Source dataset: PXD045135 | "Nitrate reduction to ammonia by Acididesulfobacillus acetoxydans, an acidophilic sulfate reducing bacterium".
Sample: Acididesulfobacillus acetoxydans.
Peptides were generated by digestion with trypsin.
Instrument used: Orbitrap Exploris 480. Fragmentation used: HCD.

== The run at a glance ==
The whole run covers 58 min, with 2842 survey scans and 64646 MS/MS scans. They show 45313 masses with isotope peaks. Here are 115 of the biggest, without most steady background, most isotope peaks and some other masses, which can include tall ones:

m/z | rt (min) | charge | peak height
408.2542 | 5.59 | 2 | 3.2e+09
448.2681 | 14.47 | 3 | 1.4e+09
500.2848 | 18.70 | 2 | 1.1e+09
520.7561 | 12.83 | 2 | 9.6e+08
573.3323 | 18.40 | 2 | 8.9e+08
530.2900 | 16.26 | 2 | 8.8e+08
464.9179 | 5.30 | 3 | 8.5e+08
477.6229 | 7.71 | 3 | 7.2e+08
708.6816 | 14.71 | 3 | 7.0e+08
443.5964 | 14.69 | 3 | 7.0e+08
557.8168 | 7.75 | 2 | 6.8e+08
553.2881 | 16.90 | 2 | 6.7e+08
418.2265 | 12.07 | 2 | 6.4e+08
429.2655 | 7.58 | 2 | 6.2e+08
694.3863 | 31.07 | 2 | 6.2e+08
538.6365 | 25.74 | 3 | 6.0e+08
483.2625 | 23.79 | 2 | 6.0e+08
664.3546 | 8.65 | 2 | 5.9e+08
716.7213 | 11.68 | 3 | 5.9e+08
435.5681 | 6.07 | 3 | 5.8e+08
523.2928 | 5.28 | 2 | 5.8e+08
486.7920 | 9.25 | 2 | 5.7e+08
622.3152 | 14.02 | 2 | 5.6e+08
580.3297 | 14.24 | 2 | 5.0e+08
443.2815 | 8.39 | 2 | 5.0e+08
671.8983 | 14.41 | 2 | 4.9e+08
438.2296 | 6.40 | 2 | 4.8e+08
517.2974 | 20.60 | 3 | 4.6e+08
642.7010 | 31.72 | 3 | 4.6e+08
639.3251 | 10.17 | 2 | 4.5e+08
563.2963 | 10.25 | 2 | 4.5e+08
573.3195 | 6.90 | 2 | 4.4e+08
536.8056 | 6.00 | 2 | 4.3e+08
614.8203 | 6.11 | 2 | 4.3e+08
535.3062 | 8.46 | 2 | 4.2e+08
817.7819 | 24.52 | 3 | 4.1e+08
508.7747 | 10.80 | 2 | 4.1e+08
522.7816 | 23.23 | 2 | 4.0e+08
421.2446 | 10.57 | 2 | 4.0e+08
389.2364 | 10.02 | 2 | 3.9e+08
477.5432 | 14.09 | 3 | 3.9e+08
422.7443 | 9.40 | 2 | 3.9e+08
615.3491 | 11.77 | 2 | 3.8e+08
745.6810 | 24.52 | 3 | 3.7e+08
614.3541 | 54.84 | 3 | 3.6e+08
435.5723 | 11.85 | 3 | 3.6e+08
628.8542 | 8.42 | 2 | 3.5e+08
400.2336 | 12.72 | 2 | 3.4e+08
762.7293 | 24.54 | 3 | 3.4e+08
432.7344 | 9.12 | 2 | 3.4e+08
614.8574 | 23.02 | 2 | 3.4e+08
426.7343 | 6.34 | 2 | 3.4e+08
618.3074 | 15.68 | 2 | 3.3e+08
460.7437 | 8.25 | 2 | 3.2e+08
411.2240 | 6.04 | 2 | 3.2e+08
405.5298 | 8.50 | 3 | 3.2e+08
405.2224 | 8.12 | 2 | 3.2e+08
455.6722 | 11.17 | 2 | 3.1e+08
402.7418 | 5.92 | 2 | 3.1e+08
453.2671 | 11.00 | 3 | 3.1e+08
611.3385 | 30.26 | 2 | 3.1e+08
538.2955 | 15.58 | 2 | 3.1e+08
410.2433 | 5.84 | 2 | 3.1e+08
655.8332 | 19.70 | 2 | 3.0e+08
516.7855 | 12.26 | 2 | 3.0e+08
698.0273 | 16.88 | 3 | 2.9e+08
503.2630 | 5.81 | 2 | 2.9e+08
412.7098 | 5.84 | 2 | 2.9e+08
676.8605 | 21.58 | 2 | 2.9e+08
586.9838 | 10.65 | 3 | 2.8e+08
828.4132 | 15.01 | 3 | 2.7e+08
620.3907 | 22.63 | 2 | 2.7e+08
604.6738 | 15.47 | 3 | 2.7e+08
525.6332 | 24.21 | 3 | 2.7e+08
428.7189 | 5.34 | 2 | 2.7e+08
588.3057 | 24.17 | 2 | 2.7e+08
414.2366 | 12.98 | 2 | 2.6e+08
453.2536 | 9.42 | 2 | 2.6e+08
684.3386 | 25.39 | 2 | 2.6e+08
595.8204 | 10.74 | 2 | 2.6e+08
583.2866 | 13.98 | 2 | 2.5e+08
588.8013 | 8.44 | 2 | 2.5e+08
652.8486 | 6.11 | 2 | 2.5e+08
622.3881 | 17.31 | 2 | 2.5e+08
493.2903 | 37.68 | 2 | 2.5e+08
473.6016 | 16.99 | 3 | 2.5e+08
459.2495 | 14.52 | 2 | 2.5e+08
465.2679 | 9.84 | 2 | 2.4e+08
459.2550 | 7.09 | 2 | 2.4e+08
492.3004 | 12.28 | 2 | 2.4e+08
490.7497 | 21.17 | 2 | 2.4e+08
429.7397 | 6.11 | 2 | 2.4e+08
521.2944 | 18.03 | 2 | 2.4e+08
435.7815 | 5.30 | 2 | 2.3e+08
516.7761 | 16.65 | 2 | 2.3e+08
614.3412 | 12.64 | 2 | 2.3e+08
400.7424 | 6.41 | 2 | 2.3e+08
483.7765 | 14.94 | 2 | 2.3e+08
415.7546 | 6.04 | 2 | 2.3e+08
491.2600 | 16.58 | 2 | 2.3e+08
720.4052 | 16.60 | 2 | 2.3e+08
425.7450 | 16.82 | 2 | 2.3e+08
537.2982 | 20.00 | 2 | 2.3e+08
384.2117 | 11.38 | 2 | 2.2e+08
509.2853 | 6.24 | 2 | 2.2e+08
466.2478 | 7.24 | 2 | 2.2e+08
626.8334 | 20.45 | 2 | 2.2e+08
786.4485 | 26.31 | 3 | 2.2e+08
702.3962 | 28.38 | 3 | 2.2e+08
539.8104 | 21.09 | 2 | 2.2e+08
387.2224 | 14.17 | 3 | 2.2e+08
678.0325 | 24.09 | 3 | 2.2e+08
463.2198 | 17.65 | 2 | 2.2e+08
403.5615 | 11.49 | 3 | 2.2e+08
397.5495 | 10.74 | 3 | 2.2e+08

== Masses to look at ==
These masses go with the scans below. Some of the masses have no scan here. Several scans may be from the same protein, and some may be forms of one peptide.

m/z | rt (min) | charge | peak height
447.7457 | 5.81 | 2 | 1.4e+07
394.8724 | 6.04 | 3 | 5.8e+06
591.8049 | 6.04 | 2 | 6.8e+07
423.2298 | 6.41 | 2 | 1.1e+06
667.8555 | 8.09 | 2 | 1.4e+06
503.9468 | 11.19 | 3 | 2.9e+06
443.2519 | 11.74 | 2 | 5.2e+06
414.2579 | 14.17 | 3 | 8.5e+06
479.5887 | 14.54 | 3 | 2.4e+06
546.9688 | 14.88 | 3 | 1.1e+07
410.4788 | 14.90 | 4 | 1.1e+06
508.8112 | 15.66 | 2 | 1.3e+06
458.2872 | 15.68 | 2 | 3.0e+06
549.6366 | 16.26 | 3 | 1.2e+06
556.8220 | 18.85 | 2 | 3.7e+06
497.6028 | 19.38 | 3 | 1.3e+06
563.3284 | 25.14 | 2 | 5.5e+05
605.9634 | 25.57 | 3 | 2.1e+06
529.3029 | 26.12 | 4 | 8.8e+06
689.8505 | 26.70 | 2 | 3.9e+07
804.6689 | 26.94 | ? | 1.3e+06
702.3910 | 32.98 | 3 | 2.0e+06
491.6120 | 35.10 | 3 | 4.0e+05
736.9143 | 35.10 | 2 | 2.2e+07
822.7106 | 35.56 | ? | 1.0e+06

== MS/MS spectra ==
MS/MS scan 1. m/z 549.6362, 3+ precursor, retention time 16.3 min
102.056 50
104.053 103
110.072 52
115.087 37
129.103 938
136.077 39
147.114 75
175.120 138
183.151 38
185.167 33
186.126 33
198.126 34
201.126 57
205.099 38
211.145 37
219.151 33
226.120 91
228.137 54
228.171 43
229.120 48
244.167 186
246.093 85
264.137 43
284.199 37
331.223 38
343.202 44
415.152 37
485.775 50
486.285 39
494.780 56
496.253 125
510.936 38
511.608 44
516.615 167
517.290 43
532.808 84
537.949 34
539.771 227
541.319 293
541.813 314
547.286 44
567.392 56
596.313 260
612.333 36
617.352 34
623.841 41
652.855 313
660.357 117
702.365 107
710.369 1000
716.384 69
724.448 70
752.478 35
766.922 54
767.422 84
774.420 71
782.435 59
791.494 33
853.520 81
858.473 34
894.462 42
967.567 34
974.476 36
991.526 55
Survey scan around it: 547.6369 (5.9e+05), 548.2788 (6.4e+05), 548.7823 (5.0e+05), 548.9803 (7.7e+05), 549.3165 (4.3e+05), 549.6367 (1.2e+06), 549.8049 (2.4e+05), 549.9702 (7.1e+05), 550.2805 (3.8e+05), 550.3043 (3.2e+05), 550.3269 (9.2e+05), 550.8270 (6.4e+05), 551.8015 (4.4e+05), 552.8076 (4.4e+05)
Interpretation: VKDLLSPAYAEERR 0.99
Ions assigned:
* 102.06 = E immonium
* 136.08 = Y immonium
* 175.12 = y1
* 211.15 = b2-17
* 228.17 = b2
* 331.22 = y2
* 343.20 = b3
* 485.78 = b9-17^2
* 496.25 = y8^2
* 516.62 = y13^3
* 539.77 = y9^2
* 596.31 = y10^2
* 652.86 = y11^2
* 710.37 = y12^2
* 774.42 = y13^2
* 974.48 = y8-17

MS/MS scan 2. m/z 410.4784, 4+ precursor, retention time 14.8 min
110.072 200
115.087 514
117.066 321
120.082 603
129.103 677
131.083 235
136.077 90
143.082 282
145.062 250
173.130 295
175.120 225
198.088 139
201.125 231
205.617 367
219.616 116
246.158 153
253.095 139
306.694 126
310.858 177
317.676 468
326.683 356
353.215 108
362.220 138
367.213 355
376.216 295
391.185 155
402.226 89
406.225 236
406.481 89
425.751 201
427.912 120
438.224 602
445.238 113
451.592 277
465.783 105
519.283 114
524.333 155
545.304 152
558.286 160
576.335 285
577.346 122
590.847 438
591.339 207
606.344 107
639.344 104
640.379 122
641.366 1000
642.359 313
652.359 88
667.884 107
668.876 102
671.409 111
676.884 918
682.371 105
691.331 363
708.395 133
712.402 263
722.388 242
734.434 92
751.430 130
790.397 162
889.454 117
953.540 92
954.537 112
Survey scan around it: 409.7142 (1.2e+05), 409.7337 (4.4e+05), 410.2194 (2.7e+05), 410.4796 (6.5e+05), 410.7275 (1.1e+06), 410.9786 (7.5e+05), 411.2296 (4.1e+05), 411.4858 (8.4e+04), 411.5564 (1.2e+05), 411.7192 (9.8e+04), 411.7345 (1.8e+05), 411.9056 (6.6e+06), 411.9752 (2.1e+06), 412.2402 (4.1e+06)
Interpretation: GSAAATARPGQFLHVR 0.99
Ions assigned:
* 110.07 = H immonium
* 117.07 = a2
* 120.08 = F immonium
* 145.06 = b2
* 175.12 = y1
* 198.09 = b3-18
* 406.23 = p-17^4
* 427.91 = y11^3
* 451.59 = y12^3
* 524.33 = y4
* 558.29 = b12^2
* 590.85 = y10^2
* 641.37 = y11^2
* 667.88 = y12-18^2
* 671.41 = y5
* 676.88 = y12^2
* 712.40 = y13^2
* 953.54 = y8
Likely co-fragmented peptide: RGSHITVVVGDKKED, 4+, precursor 410.73. Ions: y3 391.19, b4 438.22, y4 519.28, b6 652.36, y6 691.33, b7 751.43, y7 790.40

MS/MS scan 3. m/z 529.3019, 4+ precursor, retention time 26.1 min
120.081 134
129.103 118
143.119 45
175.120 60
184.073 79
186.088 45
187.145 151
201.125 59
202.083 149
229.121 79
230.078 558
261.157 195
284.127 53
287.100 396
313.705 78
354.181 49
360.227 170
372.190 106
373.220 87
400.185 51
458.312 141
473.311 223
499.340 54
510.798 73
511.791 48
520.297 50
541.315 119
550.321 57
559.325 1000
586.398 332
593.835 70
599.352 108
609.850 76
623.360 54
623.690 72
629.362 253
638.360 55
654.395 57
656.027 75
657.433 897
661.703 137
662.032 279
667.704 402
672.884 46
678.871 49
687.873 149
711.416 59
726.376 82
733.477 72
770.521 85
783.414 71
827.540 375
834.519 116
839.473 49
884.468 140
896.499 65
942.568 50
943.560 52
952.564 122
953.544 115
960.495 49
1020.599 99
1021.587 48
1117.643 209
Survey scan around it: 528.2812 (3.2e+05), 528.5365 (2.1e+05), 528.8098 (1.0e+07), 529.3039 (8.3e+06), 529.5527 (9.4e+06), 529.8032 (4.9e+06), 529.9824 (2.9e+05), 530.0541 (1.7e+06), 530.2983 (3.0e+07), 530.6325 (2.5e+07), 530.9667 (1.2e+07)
Interpretation: IDGRVIGQGTPGETFKGLLR 0.99
Ions assigned:
* 120.08 = F immonium
* 175.12 = y1
* 201.13 = a2
* 229.12 = b2
* 284.13 = internal-PGE
* 373.22 = y10^3
* 458.31 = y4
* 510.80 = y9^2
* 541.32 = b5
* 550.32 = y10-18^2
* 559.33 = y10^2
* 586.40 = y5
* 609.85 = y11^2
* 629.36 = y18^3
* 638.36 = y12^2
* 654.40 = b6
* 667.70 = y19^3
* 711.42 = b7
* 733.48 = y6
* 834.52 = y7
* 839.47 = b8
* 896.50 = b9
* 1020.60 = y9
* 1117.64 = y10
Likely co-fragmented peptide: NDGIAILVGGK, 2+, precursor 528.81. Ions: b2 230.08, y3 261.16, b3 287.10, y4 360.23, b4 400.19, y5 473.31, y7 657.43, y8 770.52, y9 827.54, y10 942.57

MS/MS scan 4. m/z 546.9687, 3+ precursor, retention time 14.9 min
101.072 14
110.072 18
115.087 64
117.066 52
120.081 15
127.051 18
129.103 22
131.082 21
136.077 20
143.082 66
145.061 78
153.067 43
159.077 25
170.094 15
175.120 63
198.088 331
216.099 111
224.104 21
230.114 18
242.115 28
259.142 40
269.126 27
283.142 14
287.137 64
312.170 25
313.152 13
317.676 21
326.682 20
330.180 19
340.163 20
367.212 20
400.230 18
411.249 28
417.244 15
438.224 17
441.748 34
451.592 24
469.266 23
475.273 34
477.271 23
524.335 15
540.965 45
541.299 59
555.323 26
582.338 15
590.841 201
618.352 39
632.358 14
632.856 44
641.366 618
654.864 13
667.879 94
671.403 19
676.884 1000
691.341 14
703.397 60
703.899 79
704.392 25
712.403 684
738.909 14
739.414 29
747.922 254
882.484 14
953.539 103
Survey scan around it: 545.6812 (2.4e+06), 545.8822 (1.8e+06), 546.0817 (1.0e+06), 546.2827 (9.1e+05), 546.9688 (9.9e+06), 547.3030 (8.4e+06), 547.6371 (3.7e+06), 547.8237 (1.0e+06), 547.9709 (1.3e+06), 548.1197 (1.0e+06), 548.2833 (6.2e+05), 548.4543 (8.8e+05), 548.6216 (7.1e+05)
The same neutral mass as scan 2, at another charge and at about the same time. Shared peaks include that scan's y1, y4, y5, y8, y10^2, y11^2, y12^2 and y13^2.
Interpretation: GSAAATARPGQFLHVR 0.99
Ions assigned:
* 101.07 = Q immonium
* 110.07 = H immonium
* 115.09 = internal-AA-28
* 117.07 = a2
* 120.08 = F immonium
* 127.05 = b2-18
* 131.08 = internal-SA-28
* 143.08 = internal-AA
* 145.06 = b2
* 159.08 = internal-SA
* 175.12 = y1
* 198.09 = b3-18
* 216.10 = b3
* 230.11 = internal-SAA
* 259.14 = a4
* 269.13 = b4-18
* 283.14 = internal-PGQ
* 287.14 = b4
* 340.16 = b5-18
* 400.23 = internal-ATAR
* 411.25 = y3
* 475.27 = y13^3
* 477.27 = y8^2
* 524.34 = y4
* 540.97 = p-18^3
* 541.30 = p-17^3
* 555.32 = y9^2
* 590.84 = y10^2
* 632.36 = y11-18^2
* 632.86 = y11-17^2
* 641.37 = y11^2
* 667.88 = y12-18^2
* 671.40 = y5
* 676.88 = y12^2
* 703.40 = y13-18^2
* 703.90 = y13-18^2 isotope
* 712.40 = y13^2
* 738.91 = y14-18^2
* 739.41 = y14-17^2
* 747.92 = y14^2
* 953.54 = y8

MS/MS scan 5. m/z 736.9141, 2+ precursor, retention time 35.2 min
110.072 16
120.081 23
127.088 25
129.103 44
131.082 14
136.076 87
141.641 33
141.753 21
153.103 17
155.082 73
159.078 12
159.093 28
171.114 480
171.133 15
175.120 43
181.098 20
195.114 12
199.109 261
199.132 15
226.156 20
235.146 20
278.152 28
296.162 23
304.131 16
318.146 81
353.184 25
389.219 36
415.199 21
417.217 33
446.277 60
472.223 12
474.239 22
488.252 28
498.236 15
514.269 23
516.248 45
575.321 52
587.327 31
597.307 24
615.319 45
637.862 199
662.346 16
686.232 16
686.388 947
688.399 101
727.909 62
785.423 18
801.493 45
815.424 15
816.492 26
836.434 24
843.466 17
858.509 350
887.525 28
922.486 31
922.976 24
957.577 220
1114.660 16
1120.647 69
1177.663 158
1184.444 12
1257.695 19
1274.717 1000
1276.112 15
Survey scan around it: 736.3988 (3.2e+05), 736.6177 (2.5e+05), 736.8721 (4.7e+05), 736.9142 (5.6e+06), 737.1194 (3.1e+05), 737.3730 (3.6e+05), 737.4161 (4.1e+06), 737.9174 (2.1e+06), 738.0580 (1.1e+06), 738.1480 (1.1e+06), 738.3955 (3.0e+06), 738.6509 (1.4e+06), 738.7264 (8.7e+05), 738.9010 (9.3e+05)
Interpretation: TPPGYVGILEGITR 0.99
Ions assigned:
* 127.09 = internal-PG-28
* 136.08 = Y immonium
* 155.08 = internal-PG
* 171.11 = a2
* 175.12 = y1
* 181.10 = b2-18
* 195.11 = internal-PP
* 199.11 = b2
* 278.15 = b3-18
* 296.16 = b3
* 318.15 = internal-PGY
* 353.18 = b4
* 415.20 = internal-PPGY
* 417.22 = internal-PGYV
* 446.28 = y4
* 474.24 = internal-PGYVG
* 488.25 = a5
* 498.24 = b5-18
* 514.27 = internal-PPGYV
* 516.25 = b5
* 575.32 = y5
* 597.31 = b6-18
* 615.32 = b6
* 637.86 = y12^2
* 686.39 = y13^2
* 688.40 = y6
* 727.91 = p-18^2
* 785.42 = b8
* 801.49 = y7
* 858.51 = y8
* 957.58 = y9
* 1120.65 = y10
* 1177.66 = y11
* 1257.70 = y12-17
* 1274.72 = y12

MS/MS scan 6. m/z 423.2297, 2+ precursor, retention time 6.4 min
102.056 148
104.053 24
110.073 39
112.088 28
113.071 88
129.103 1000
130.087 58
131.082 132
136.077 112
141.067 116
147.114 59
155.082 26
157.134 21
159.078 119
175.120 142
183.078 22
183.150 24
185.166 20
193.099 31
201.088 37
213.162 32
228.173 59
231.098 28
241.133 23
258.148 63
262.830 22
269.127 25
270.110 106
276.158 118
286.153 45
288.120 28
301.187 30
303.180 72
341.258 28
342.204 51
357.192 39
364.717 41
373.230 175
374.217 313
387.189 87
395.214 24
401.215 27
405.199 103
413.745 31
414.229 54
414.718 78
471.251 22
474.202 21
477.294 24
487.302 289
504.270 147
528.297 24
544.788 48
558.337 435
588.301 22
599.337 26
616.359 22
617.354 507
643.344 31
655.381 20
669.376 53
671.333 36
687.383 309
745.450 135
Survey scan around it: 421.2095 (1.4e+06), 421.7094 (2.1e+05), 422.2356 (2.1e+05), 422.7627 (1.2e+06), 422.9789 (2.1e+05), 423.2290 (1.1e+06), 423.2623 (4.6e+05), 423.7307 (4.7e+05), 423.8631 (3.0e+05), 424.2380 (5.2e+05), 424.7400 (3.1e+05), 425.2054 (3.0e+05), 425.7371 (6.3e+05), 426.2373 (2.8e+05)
Interpretation: GTEALAQR 0.99
Ions assigned:
* 102.06 = E immonium
* 112.09 = R-17 immonium
* 131.08 = a2
* 141.07 = b2-18
* 159.08 = b2
* 175.12 = y1
* 270.11 = b3-18
* 286.15 = y2-17
* 288.12 = b3
* 303.18 = y2
* 357.19 = y3-17
* 374.22 = y3
* 414.23 = p-18^2
* 414.72 = p-17^2
* 487.30 = y4
* 558.34 = y5
* 643.34 = a7
* 669.38 = y6-18
* 671.33 = b7
* 687.38 = y6

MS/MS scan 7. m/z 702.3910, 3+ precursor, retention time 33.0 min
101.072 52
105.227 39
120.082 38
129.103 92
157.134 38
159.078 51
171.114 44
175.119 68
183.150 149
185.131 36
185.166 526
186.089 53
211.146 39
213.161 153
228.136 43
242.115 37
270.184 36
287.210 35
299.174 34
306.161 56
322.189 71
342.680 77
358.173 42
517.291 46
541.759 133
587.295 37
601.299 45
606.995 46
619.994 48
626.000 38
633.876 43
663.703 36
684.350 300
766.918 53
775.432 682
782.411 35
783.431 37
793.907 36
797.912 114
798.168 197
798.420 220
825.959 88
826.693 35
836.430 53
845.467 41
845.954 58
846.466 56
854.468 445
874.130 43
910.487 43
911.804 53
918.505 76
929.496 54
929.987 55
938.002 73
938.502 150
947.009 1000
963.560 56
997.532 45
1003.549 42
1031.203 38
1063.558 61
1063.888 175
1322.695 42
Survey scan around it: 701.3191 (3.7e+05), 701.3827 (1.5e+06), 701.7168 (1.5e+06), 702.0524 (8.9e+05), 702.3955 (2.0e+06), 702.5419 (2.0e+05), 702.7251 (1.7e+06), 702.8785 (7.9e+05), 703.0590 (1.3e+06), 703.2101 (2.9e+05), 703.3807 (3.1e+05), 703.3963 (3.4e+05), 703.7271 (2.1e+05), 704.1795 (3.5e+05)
Interpretation: VIGQGTPGETFKGLLREFR 0.99
Ions assigned:
* 101.07 = Q immonium
* 120.08 = F immonium
* 159.08 = internal-GT
* 171.11 = internal-IG
* 175.12 = y1
* 185.17 = a2
* 186.09 = internal-GQ
* 213.16 = b2
* 270.18 = b3
* 299.17 = internal-IGQ
* 322.19 = y2
* 633.88 = y10^2
* 766.92 = y13-17^2
* 775.43 = y13^2
* 825.96 = y14^2
* 845.47 = y15-18^2
* 845.95 = y15-17^2
* 854.47 = y15^2
* 918.51 = y16^2
* 938.00 = y17-18^2
* 938.50 = y17-17^2
* 947.01 = y17^2
* 1003.55 = y18^2

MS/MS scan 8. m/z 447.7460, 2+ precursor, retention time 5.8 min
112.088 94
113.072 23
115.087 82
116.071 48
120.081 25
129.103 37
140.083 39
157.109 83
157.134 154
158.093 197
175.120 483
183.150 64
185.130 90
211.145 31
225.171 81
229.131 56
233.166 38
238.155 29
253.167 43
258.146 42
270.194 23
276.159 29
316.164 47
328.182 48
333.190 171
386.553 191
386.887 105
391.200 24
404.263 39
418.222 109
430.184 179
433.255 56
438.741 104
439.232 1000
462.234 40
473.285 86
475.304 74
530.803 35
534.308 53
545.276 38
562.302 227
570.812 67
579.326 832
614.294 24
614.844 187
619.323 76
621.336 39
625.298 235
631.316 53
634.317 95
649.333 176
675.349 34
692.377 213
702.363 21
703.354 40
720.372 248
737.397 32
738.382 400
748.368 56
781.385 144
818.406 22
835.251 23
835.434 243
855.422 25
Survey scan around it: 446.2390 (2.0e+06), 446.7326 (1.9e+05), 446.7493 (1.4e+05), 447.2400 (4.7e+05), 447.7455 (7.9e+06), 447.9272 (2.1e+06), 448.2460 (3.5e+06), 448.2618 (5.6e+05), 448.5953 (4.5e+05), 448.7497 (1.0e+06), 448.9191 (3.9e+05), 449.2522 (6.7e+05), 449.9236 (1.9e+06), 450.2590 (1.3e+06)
Interpretation: RLYESAR 0.99
Ions assigned:
* 112.09 = R-17 immonium
* 157.11 = y1-18
* 158.09 = y1-17
* 175.12 = y1
* 229.13 = y2-17
* 253.17 = b2-17
* 270.19 = b2
* 316.16 = y3-17
* 333.19 = y3
* 433.26 = b3
* 438.74 = p-18^2
* 439.23 = p-17^2
* 462.23 = y4
* 534.31 = a4
* 545.28 = b4-17
* 562.30 = b4
* 621.34 = a5
* 625.30 = y5
* 649.33 = b5
* 692.38 = a6
* 702.36 = b6-18
* 720.37 = b6
* 738.38 = y6

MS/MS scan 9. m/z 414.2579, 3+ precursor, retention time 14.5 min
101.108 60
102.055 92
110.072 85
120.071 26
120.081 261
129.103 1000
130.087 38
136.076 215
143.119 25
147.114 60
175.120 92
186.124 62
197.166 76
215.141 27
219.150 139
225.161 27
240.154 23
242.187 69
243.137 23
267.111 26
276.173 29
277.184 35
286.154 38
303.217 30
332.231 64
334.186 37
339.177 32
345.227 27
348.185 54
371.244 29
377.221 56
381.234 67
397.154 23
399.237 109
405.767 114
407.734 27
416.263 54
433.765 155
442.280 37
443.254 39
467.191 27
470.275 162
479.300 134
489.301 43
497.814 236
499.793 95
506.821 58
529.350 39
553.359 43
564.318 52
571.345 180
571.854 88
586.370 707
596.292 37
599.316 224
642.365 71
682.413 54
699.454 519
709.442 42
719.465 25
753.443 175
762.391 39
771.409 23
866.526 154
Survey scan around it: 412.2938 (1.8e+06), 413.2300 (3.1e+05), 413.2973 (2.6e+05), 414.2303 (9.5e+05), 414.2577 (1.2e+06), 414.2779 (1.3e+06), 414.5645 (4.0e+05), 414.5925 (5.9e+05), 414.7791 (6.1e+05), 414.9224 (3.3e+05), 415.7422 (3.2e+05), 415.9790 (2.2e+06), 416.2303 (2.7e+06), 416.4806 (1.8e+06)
Interpretation: VFKLAEHLKR 0.99
Ions assigned:
* 101.11 = K immonium
* 102.06 = E immonium
* 110.07 = H immonium
* 120.08 = F immonium
* 175.12 = y1
* 219.15 = a2
* 277.18 = y4^2
* 303.22 = y2
* 377.22 = y6^2
* 381.23 = y9^3
* 433.77 = y7^2
* 489.30 = y8-17^2
* 497.81 = y8^2
* 553.36 = y4
* 571.35 = y9^2
* 753.44 = y6
* 866.53 = y7
Likely co-fragmented peptide: KLGLALGR, 2+, precursor 414.28. Ions: b2 242.19, y3 345.23, y4 416.26, y5 529.35, y6 586.37, y7 699.45

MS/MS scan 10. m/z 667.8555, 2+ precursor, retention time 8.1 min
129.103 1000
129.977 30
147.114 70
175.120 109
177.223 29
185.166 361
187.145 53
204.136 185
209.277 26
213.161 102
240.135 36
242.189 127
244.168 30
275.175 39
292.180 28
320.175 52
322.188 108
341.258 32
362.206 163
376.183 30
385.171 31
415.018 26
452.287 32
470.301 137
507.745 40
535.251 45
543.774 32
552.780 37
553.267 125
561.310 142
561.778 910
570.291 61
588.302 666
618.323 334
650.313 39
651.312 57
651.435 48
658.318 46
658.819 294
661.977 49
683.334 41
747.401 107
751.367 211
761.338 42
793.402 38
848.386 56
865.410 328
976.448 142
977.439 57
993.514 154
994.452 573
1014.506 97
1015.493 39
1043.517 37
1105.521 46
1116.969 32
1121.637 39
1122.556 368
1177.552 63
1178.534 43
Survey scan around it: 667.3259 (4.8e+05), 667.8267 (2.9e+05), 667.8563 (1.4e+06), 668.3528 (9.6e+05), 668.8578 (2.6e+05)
Interpretation: VLKENYPESAGK 0.99
Ions assigned:
* 129.10 = y1-18
* 147.11 = y1
* 185.17 = a2
* 204.14 = y2
* 213.16 = b2
* 242.19 = internal-LK
* 275.18 = y3
* 341.26 = b3
* 362.21 = y4
* 376.18 = y7^2
* 452.29 = b4-18
* 470.30 = b4
* 535.25 = internal-KENY
* 553.27 = y10-17^2
* 561.78 = y10^2
* 570.29 = y6-18
* 588.30 = y6
* 618.32 = y11^2
* 747.40 = b6
* 751.37 = y7
* 848.39 = y8-17
* 865.41 = y8
* 976.45 = y9-18
* 994.45 = y9
* 1043.52 = b9-17
* 1105.52 = y10-17
* 1122.56 = y10

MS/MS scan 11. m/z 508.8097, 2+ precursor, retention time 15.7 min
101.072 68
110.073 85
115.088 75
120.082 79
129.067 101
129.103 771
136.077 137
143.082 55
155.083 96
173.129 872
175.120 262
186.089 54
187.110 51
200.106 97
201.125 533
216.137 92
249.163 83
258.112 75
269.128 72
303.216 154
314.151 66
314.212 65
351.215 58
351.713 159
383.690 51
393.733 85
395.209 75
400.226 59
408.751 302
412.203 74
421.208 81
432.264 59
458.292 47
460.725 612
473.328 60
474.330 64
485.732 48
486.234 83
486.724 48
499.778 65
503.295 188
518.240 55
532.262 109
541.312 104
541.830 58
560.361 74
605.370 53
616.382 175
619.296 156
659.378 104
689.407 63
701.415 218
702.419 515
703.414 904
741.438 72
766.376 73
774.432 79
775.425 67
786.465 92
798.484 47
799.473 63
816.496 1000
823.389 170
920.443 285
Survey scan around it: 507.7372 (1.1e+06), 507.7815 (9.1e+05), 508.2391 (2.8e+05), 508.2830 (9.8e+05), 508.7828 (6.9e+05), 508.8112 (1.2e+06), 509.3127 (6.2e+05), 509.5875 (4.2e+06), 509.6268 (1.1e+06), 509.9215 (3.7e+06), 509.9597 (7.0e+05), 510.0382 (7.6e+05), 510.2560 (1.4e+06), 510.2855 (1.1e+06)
Interpretation: TVLSLAEKR 0.99
Ions assigned:
* 173.13 = a2
* 175.12 = y1
* 201.13 = b2
* 303.22 = y2
* 314.21 = b3
* 408.75 = y7^2
* 432.26 = y3
* 458.29 = y8^2
* 503.30 = y4
* 616.38 = y5
* 703.41 = y6
* 798.48 = y7-18
* 799.47 = y7-17
* 816.50 = y7

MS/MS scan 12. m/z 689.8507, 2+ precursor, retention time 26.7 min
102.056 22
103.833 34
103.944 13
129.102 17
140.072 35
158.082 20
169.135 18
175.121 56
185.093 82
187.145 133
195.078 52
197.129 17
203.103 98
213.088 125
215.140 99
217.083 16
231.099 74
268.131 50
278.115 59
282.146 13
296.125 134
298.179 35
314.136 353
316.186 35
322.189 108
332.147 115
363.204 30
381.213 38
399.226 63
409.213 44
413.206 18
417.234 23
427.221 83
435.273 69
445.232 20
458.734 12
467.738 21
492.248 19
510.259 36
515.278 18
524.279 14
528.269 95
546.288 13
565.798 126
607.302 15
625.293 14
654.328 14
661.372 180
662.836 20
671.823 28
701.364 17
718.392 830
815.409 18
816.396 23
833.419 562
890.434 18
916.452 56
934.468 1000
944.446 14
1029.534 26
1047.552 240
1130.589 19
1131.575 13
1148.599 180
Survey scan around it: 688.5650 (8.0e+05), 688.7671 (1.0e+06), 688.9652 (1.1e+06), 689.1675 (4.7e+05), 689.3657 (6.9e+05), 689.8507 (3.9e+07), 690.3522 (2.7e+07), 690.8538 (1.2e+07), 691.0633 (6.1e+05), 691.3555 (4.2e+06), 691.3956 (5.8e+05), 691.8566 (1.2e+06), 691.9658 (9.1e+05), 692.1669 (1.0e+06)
Interpretation: ETTLTDGPEIFR 0.99
Ions assigned:
* 102.06 = a1
* 175.12 = y1
* 187.15 = internal-TL-28
* 197.13 = internal-TL-18
* 203.10 = a2
* 213.09 = b2-18
* 215.14 = internal-TL
* 217.08 = internal-TD
* 231.10 = b2
* 298.18 = internal-TTL-18
* 314.14 = b3-18
* 316.19 = internal-TTL
* 322.19 = y2
* 332.15 = b3
* 417.23 = a4
* 427.22 = b4-18
* 435.27 = y3
* 445.23 = b4
* 458.73 = y8-18^2
* 467.74 = y8^2
* 515.28 = y9-18^2
* 524.28 = y9^2
* 528.27 = b5-18
* 565.80 = y10-18^2
* 661.37 = y5
* 701.36 = y6-17
* 718.39 = y6
* 815.41 = y7-18
* 816.40 = y7-17
* 833.42 = y7
* 916.45 = y8-18
* 934.47 = y8
* 1029.53 = y9-18
* 1047.55 = y9
* 1130.59 = y10-18
* 1131.58 = y10-17
* 1148.60 = y10

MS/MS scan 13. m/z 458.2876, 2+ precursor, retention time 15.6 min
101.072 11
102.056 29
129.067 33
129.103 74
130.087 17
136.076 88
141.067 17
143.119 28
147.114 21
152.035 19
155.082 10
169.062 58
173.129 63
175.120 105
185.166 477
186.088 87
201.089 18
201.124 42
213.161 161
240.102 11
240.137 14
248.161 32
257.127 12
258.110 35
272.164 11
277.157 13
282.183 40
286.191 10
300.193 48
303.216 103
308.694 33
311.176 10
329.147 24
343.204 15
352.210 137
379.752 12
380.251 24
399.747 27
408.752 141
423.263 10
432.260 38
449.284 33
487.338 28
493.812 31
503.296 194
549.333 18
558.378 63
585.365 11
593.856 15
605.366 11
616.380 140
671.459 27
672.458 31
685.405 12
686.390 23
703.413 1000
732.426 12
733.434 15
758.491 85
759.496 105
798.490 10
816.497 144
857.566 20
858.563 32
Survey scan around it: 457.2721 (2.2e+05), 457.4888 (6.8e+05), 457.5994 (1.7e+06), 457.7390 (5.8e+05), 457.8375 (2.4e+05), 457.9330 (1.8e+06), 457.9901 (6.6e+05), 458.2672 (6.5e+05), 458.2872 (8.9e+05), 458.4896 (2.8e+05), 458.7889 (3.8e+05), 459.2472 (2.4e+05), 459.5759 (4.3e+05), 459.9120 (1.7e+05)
Against scan 11, the neutral mass is about 101.04 Da lighter. The two peak together, so the shorter may have broken off the longer in the ion source. Shared peaks include that scan's y1, y2, y3, y4, y5, y6, y7 and y7^2. Moved by the same mass: scan 11's b3 to 213.16 (b2 here).
Interpretation: VLSLAEKR 0.99
Ions assigned:
* 102.06 = E immonium
* 173.13 = internal-LS-28
* 175.12 = y1
* 185.17 = a2
* 201.09 = internal-AE
* 201.12 = internal-LS
* 213.16 = b2
* 272.16 = internal-SLA
* 282.18 = b3-18
* 286.19 = y2-17
* 300.19 = b3
* 303.22 = y2
* 308.69 = y5^2
* 343.20 = y6-18^2
* 352.21 = y6^2
* 399.75 = y7-18^2
* 408.75 = y7^2
* 432.26 = y3
* 449.28 = p-18^2
* 503.30 = y4
* 616.38 = y5
* 685.41 = y6-18
* 686.39 = y6-17
* 703.41 = y6
* 798.49 = y7-18
* 816.50 = y7

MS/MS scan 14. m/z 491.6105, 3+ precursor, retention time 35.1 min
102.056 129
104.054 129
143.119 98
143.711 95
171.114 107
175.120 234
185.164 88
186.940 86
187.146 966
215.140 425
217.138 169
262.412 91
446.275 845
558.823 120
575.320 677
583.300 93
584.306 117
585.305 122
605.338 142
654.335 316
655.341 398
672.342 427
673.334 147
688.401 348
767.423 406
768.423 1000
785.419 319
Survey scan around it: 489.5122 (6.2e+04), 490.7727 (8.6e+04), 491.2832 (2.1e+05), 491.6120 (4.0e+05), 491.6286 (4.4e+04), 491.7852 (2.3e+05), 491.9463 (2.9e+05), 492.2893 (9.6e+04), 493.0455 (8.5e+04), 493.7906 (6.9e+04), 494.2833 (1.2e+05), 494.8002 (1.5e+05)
The same neutral mass as scan 5, at another charge and at about the same time. Recurring here: scan 5's b8, y1, y4, y5 and y6.
Interpretation: TPPGYVGILEGITR 0.90
Ions assigned:
* 102.06 = E immonium
* 171.11 = a2
* 175.12 = y1
* 187.15 = internal-IT-28
* 215.14 = internal-IT
* 446.28 = y4
* 575.32 = y5
* 654.34 = b7-18
* 672.34 = b7
* 688.40 = y6
* 767.42 = b8-18
* 785.42 = b8

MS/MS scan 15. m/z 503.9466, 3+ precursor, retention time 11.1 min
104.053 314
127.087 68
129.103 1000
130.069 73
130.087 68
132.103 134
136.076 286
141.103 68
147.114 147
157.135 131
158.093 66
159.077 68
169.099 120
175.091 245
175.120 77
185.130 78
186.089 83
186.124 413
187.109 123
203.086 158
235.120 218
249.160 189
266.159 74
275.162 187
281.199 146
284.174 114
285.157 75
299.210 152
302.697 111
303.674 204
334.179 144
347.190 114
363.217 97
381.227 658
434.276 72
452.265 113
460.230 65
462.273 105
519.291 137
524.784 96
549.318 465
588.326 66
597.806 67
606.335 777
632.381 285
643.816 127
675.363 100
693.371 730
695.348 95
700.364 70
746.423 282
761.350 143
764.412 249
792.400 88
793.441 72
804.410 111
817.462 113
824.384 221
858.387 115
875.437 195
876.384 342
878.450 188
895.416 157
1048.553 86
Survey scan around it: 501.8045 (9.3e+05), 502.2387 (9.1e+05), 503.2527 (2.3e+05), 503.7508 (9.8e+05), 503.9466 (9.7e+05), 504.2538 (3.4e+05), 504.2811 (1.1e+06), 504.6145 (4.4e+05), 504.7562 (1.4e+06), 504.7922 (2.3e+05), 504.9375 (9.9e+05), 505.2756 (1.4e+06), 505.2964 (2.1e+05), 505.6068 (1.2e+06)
Interpretation: GKLYGLNASGPAPHK 0.99
Ions assigned:
* 129.10 = y1-18
* 130.09 = y1-17
* 136.08 = Y immonium
* 141.10 = b3-18^2
* 147.11 = y1
* 158.09 = internal-NA-28
* 159.08 = internal-AS
* 169.10 = b2-17
* 186.09 = internal-NA
* 186.12 = b2
* 235.12 = internal-PH
* 275.16 = y5^2
* 281.20 = b3-18
* 284.17 = y2
* 285.16 = internal-GLN
* 299.21 = b3
* 303.67 = y6^2
* 334.18 = internal-LYG
* 347.19 = y7^2
* 363.22 = y3-18
* 381.23 = y3
* 434.28 = a4
* 452.27 = y4
* 462.27 = b4
* 519.29 = b5
* 524.78 = y11^2
* 549.32 = y5
* 597.81 = y12-17^2
* 606.34 = y6
* 632.38 = b6
* 675.36 = y7-18
* 693.37 = y7
* 746.42 = b7
* 764.41 = y8
* 817.46 = b8
* 878.45 = y9
* 1048.55 = y11

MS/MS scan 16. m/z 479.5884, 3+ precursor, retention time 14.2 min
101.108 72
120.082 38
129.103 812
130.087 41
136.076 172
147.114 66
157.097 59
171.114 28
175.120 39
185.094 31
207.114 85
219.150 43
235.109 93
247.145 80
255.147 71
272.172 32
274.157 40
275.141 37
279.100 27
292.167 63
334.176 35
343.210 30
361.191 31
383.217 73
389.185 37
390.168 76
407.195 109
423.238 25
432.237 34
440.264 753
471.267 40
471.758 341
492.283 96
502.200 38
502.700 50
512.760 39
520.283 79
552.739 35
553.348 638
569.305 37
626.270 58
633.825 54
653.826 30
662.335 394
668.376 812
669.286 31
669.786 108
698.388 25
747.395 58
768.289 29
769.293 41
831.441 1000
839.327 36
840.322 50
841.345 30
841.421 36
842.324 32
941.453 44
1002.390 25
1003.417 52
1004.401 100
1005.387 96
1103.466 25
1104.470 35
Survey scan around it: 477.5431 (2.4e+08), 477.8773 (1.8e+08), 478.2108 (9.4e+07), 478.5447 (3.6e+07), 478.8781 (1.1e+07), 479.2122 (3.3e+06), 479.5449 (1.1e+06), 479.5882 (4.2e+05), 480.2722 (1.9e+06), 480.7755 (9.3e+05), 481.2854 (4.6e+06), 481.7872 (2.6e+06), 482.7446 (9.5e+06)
Interpretation: IGEIWRSPDHAR 0.90
Ions assigned:
* 171.11 = b2
* 175.12 = y1
* 383.22 = y3
* 512.76 = y8^2
* 569.31 = y9^2
* 633.83 = y10^2
* 653.83 = y11-17^2
* 662.34 = y11^2

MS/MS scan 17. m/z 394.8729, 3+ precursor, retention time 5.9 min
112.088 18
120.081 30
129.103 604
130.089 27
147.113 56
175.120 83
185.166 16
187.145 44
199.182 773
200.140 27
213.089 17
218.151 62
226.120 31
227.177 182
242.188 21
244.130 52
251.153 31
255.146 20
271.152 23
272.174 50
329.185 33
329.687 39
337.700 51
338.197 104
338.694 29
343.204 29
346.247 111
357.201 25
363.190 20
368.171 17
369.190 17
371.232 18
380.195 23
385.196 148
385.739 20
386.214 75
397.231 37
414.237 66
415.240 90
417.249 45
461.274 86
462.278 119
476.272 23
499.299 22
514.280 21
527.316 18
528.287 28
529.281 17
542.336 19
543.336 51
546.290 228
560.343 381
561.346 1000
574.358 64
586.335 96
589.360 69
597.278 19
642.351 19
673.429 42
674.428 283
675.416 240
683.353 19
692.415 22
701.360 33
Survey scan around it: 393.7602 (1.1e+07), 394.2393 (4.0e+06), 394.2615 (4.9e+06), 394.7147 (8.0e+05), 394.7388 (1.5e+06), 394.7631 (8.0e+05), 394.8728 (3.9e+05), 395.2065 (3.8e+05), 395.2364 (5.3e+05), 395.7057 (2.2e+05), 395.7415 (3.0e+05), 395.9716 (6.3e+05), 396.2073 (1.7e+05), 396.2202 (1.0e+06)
Interpretation: RNNPDSLNPR 0.90
Ions assigned:
* 112.09 = R-17 immonium
* 175.12 = y1
* 255.15 = y2-17
* 271.15 = b2
* 272.17 = y2
* 357.20 = a3
* 368.17 = b3-17
* 369.19 = y3-17
* 385.20 = b3
* 386.21 = y3
* 499.30 = y4
* 586.34 = y5
* 597.28 = b5
* 683.35 = y6-18
* 701.36 = y6

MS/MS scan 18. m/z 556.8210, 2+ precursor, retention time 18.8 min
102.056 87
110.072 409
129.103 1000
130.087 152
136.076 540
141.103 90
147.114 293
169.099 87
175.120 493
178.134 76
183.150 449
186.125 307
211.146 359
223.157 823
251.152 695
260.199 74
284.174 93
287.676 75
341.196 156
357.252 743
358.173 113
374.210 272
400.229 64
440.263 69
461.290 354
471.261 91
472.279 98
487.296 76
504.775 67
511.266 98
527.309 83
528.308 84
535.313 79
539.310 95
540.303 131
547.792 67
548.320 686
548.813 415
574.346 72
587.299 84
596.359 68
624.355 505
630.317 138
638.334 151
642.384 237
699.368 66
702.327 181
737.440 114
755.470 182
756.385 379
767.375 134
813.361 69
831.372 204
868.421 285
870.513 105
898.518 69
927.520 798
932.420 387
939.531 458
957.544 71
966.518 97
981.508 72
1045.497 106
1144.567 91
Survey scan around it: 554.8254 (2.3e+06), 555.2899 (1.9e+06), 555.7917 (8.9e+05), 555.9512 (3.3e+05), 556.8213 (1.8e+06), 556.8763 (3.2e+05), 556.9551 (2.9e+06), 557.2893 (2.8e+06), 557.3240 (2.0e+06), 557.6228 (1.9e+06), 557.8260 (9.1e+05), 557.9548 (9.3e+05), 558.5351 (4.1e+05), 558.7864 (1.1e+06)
Interpretation: GKGDLGLDPLK 0.99
Ions assigned:
* 129.10 = y1-18
* 130.09 = y1-17
* 147.11 = y1
* 169.10 = b2-17
* 186.13 = b2
* 260.20 = y2
* 357.25 = y3
* 358.17 = b4
* 471.26 = b5
* 472.28 = y4
* 528.31 = y10^2
* 642.38 = y6
* 755.47 = y7
* 756.39 = b8
* 927.52 = y9
Likely co-fragmented peptide: HIPIYLTEDM(ox)VGHK, 3+, precursor 556.95. Ions: b2 251.15, y2 284.17, y3 341.20, y4 440.26, b4 461.29, y5 587.30, b5 624.36, y6 702.33, b6 737.44, y7 831.37, y8 932.42, y9 1045.50

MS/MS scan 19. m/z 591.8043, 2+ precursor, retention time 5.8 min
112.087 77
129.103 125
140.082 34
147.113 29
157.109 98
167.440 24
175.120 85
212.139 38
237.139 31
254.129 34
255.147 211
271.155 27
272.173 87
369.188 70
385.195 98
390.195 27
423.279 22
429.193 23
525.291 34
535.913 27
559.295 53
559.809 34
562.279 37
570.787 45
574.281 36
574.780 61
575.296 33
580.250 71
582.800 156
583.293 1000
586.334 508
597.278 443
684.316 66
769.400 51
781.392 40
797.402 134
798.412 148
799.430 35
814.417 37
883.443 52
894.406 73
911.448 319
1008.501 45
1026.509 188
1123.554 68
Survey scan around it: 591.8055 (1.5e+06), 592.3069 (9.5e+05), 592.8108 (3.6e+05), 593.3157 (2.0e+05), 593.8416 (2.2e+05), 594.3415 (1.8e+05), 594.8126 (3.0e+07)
Same neutral mass as scan 17, in a different charge state and at about the same time. The peaks in common include that scan's b2, b3, b5, y1, y2 and y5.
Interpretation: RNNPDSLNPR 0.99
Ions assigned:
* 112.09 = R-17 immonium
* 157.11 = y1-18
* 175.12 = y1
* 254.13 = b2-17
* 255.15 = y2-17
* 271.16 = b2
* 272.17 = y2
* 369.19 = y3-17
* 385.20 = b3
* 390.20 = b7-18^2
* 580.25 = b5-17
* 582.80 = p-18^2
* 583.29 = p-17^2
* 586.33 = y5
* 597.28 = b5
* 684.32 = b6
* 769.40 = a7
* 781.39 = y7-17
* 797.40 = b7
* 798.41 = y7
* 883.44 = a8
* 894.41 = b8-17
* 911.45 = b8
* 1008.50 = b9
* 1026.51 = y9

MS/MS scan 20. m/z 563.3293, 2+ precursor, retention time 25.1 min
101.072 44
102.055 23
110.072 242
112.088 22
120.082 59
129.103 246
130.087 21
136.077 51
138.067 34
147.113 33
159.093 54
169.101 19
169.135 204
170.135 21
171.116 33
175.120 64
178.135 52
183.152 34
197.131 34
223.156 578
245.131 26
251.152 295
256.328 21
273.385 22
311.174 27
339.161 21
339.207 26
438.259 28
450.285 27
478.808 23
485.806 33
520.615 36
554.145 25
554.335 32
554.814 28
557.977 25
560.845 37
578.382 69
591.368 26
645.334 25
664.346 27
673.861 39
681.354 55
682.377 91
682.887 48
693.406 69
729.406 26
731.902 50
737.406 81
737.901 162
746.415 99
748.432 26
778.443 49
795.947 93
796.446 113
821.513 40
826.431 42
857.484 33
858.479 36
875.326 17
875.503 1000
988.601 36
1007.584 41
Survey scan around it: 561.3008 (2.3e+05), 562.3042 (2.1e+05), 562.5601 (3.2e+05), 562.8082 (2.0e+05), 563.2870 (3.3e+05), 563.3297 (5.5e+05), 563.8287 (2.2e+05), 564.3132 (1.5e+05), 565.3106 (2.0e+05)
Interpretation: HIPFIETIR 0.99
Ions assigned:
* 102.06 = E immonium
* 110.07 = H immonium
* 112.09 = R-17 immonium
* 120.08 = F immonium
* 175.12 = y1
* 223.16 = a2
* 245.13 = internal-PF
* 251.15 = b2
* 438.26 = y7^2
* 554.81 = p-17^2
* 737.41 = b6
* 778.44 = y6
* 857.48 = y7-18
* 858.48 = y7-17
* 875.50 = y7
* 988.60 = y8

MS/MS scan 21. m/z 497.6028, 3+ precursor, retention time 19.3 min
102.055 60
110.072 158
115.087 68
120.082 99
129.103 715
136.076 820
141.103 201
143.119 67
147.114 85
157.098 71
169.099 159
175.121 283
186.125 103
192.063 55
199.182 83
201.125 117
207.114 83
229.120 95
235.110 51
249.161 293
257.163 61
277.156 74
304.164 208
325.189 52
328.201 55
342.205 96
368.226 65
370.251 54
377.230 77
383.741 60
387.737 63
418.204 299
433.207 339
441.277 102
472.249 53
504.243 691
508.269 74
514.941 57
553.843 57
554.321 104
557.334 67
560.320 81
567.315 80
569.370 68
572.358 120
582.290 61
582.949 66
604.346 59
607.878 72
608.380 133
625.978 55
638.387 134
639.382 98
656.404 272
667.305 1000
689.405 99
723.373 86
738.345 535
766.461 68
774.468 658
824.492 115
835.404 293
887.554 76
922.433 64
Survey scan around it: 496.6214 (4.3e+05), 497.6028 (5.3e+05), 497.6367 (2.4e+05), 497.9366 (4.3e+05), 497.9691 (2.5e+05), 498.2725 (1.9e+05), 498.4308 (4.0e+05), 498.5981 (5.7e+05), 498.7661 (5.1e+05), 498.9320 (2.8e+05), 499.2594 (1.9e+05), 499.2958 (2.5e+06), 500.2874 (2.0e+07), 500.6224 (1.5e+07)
Interpretation: VKDLLSPAYAEER 0.99
Ions assigned:
* 102.06 = E immonium
* 136.08 = Y immonium
* 141.10 = internal-PA-28
* 169.10 = internal-PA
* 175.12 = y1
* 201.13 = internal-LS
* 207.11 = internal-AY-28
* 229.12 = internal-DL
* 235.11 = internal-AY
* 304.16 = y2
* 325.19 = b3-18
* 342.21 = internal-DLL
* 368.23 = b7-18^2
* 377.23 = b7^2
* 418.20 = y7^2
* 433.21 = y3
* 504.24 = y4
* 569.37 = b5
* 638.39 = b6-18
* 639.38 = b6-17
* 656.40 = b6
* 667.31 = y5
* 738.35 = y6
* 824.49 = b8
* 835.40 = y7
* 922.43 = y8

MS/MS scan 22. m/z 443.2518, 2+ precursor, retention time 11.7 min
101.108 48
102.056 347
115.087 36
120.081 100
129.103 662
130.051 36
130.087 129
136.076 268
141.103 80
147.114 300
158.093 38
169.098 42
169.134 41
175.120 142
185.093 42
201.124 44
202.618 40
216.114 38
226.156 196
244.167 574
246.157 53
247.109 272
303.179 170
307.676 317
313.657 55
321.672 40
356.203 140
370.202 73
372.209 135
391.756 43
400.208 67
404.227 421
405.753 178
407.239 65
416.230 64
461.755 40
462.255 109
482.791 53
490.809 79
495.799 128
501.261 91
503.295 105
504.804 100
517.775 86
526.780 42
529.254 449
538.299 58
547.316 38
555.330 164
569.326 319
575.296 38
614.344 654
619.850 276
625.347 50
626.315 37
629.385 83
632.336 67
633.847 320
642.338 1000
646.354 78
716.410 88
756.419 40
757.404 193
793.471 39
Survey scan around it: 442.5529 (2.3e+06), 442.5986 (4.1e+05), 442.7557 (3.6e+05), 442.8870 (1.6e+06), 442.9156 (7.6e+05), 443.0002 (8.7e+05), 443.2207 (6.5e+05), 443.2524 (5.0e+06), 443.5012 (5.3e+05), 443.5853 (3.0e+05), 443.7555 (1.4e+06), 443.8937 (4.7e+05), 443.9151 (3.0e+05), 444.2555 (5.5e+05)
Interpretation: GWREIPK 0.55
Ions assigned:
* 101.11 = K immonium
* 102.06 = E immonium
* 129.10 = y1-18
* 130.09 = y1-17
* 147.11 = y1
* 216.11 = a2
* 226.16 = y2-18
* 244.17 = y2
* 321.67 = b5^2
* 370.20 = b6^2
* 400.21 = b3
* 501.26 = a4
* 529.25 = b4
* 614.34 = a5
* 642.34 = b5

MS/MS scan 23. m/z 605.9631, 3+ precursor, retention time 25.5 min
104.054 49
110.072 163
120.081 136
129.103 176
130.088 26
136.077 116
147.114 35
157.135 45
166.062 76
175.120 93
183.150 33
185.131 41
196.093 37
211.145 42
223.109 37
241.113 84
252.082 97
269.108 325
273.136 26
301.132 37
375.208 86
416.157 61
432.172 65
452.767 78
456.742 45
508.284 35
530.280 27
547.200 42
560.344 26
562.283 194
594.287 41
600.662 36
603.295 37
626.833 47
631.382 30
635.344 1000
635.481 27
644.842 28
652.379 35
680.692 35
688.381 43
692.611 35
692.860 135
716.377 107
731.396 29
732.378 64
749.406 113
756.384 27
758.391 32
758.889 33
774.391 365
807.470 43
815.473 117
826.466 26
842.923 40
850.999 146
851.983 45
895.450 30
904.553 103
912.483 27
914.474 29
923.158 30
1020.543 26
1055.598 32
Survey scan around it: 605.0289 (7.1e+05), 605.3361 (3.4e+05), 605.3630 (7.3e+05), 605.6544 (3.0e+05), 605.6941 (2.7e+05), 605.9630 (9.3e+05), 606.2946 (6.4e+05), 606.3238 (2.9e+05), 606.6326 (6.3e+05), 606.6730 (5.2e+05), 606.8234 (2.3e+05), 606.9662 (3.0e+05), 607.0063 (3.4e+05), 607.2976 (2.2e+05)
Interpretation: MHYDPLFYPYASRR 0.99
Ions assigned:
* 104.05 = M immonium
* 110.07 = H immonium
* 120.08 = F immonium
* 136.08 = Y immonium
* 175.12 = y1
* 183.15 = internal-PL-28
* 211.15 = internal-PL
* 241.11 = a2
* 269.11 = b2
* 273.14 = internal-HY-28
* 301.13 = internal-HY
* 375.21 = y6^2
* 416.16 = internal-HYD
* 432.17 = b3
* 456.74 = y7^2
* 530.28 = y8^2
* 547.20 = b4
* 562.28 = y13^3
* 626.83 = y10-17^2
* 635.34 = y10^2
* 692.86 = y11^2
* 731.40 = y6-18
* 732.38 = y6-17
* 749.41 = y6
* 774.39 = y12^2
* 842.92 = y13^2
* 895.45 = y7-17
* 912.48 = y7

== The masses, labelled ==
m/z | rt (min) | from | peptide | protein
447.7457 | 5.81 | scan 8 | RLYESAR | ilvE
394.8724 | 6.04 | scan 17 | RNNPDSLNPR | ilvE
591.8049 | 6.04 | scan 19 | RNNPDSLNPR | ilvE
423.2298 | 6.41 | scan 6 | GTEALAQR | Dihydroorotate dehydrogenase, electron transfer subunit, iron-sulphur cluster binding domain protein (A0A8S0Y4B7)
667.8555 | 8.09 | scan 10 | VLKENYPESAGK | Protein-tyrosine-phosphatase (A0A8S0WE07)
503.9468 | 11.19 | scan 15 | GKLYGLNASGPAPHK | Acylase ACY 1 (A0A8S0XVS0)
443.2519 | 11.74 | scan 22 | GWREIPK (uncertain) | Acylase ACY 1 (A0A8S0XVS0), if the peptide is right
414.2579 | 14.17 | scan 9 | VFKLAEHLKR | ilvE
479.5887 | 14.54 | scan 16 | IGEIWRSPDHAR | Acylase ACY 1 (A0A8S0XVS0)
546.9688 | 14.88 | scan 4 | GSAAATARPGQFLHVR | Dihydroorotate dehydrogenase, electron transfer subunit, iron-sulphur cluster binding domain protein (A0A8S0Y4B7)
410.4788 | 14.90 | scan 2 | GSAAATARPGQFLHVR | Dihydroorotate dehydrogenase, electron transfer subunit, iron-sulphur cluster binding domain protein (A0A8S0Y4B7)
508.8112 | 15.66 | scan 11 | TVLSLAEKR | ilvE
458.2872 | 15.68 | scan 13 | VLSLAEKR | ilvE
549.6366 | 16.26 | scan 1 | VKDLLSPAYAEERR | Acylase ACY 1 (A0A8S0XVS0)
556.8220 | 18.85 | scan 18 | GKGDLGLDPLK | ilvE
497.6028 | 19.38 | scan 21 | VKDLLSPAYAEER | Acylase ACY 1 (A0A8S0XVS0)
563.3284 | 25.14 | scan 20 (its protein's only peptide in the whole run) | HIPFIETIR | Proton/sulfate cotransporter 2 (A0A8S0WZJ1) (rests on one peptide)
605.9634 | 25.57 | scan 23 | MHYDPLFYPYASRR | Acylase ACY 1 (A0A8S0XVS0)
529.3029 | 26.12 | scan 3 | IDGRVIGQGTPGETFKGLLR | ilvE
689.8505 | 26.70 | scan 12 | ETTLTDGPEIFR | ilvE
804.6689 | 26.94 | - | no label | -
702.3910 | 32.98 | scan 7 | VIGQGTPGETFKGLLREFR | ilvE
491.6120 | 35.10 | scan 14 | TPPGYVGILEGITR | ilvE
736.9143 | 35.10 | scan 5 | TPPGYVGILEGITR | ilvE
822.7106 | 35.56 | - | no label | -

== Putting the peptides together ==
- Scans 1, 15, 16, 21 and 23: 5 peptides of Acylase ACY 1 (DEACI_1130, A0A8S0XVS0). These scans cover residues 1-14, 78-92, 192-203 and 322-335 of its 535 residues. Scan 22 may belong here too.
- Scans 2, 4 and 6: 2 peptides of Dihydroorotate dehydrogenase, electron transfer subunit, iron-sulphur cluster binding domain protein (DEACI_0145, A0A8S0Y4B7). These scans cover residues 28-43 and 78-85 of its 338 residues.
- Scans 3, 5, 7, 8, 9, 11, 12, 13, 14, 17, 18 and 19: 10 peptides of Branched-chain-amino-acid aminotransferase (ilvE, A0A8S0WG78). These scans cover residues 43-58, 96-106, 140-149, 200-213, 215-223 and 258-292 of its 292 residues.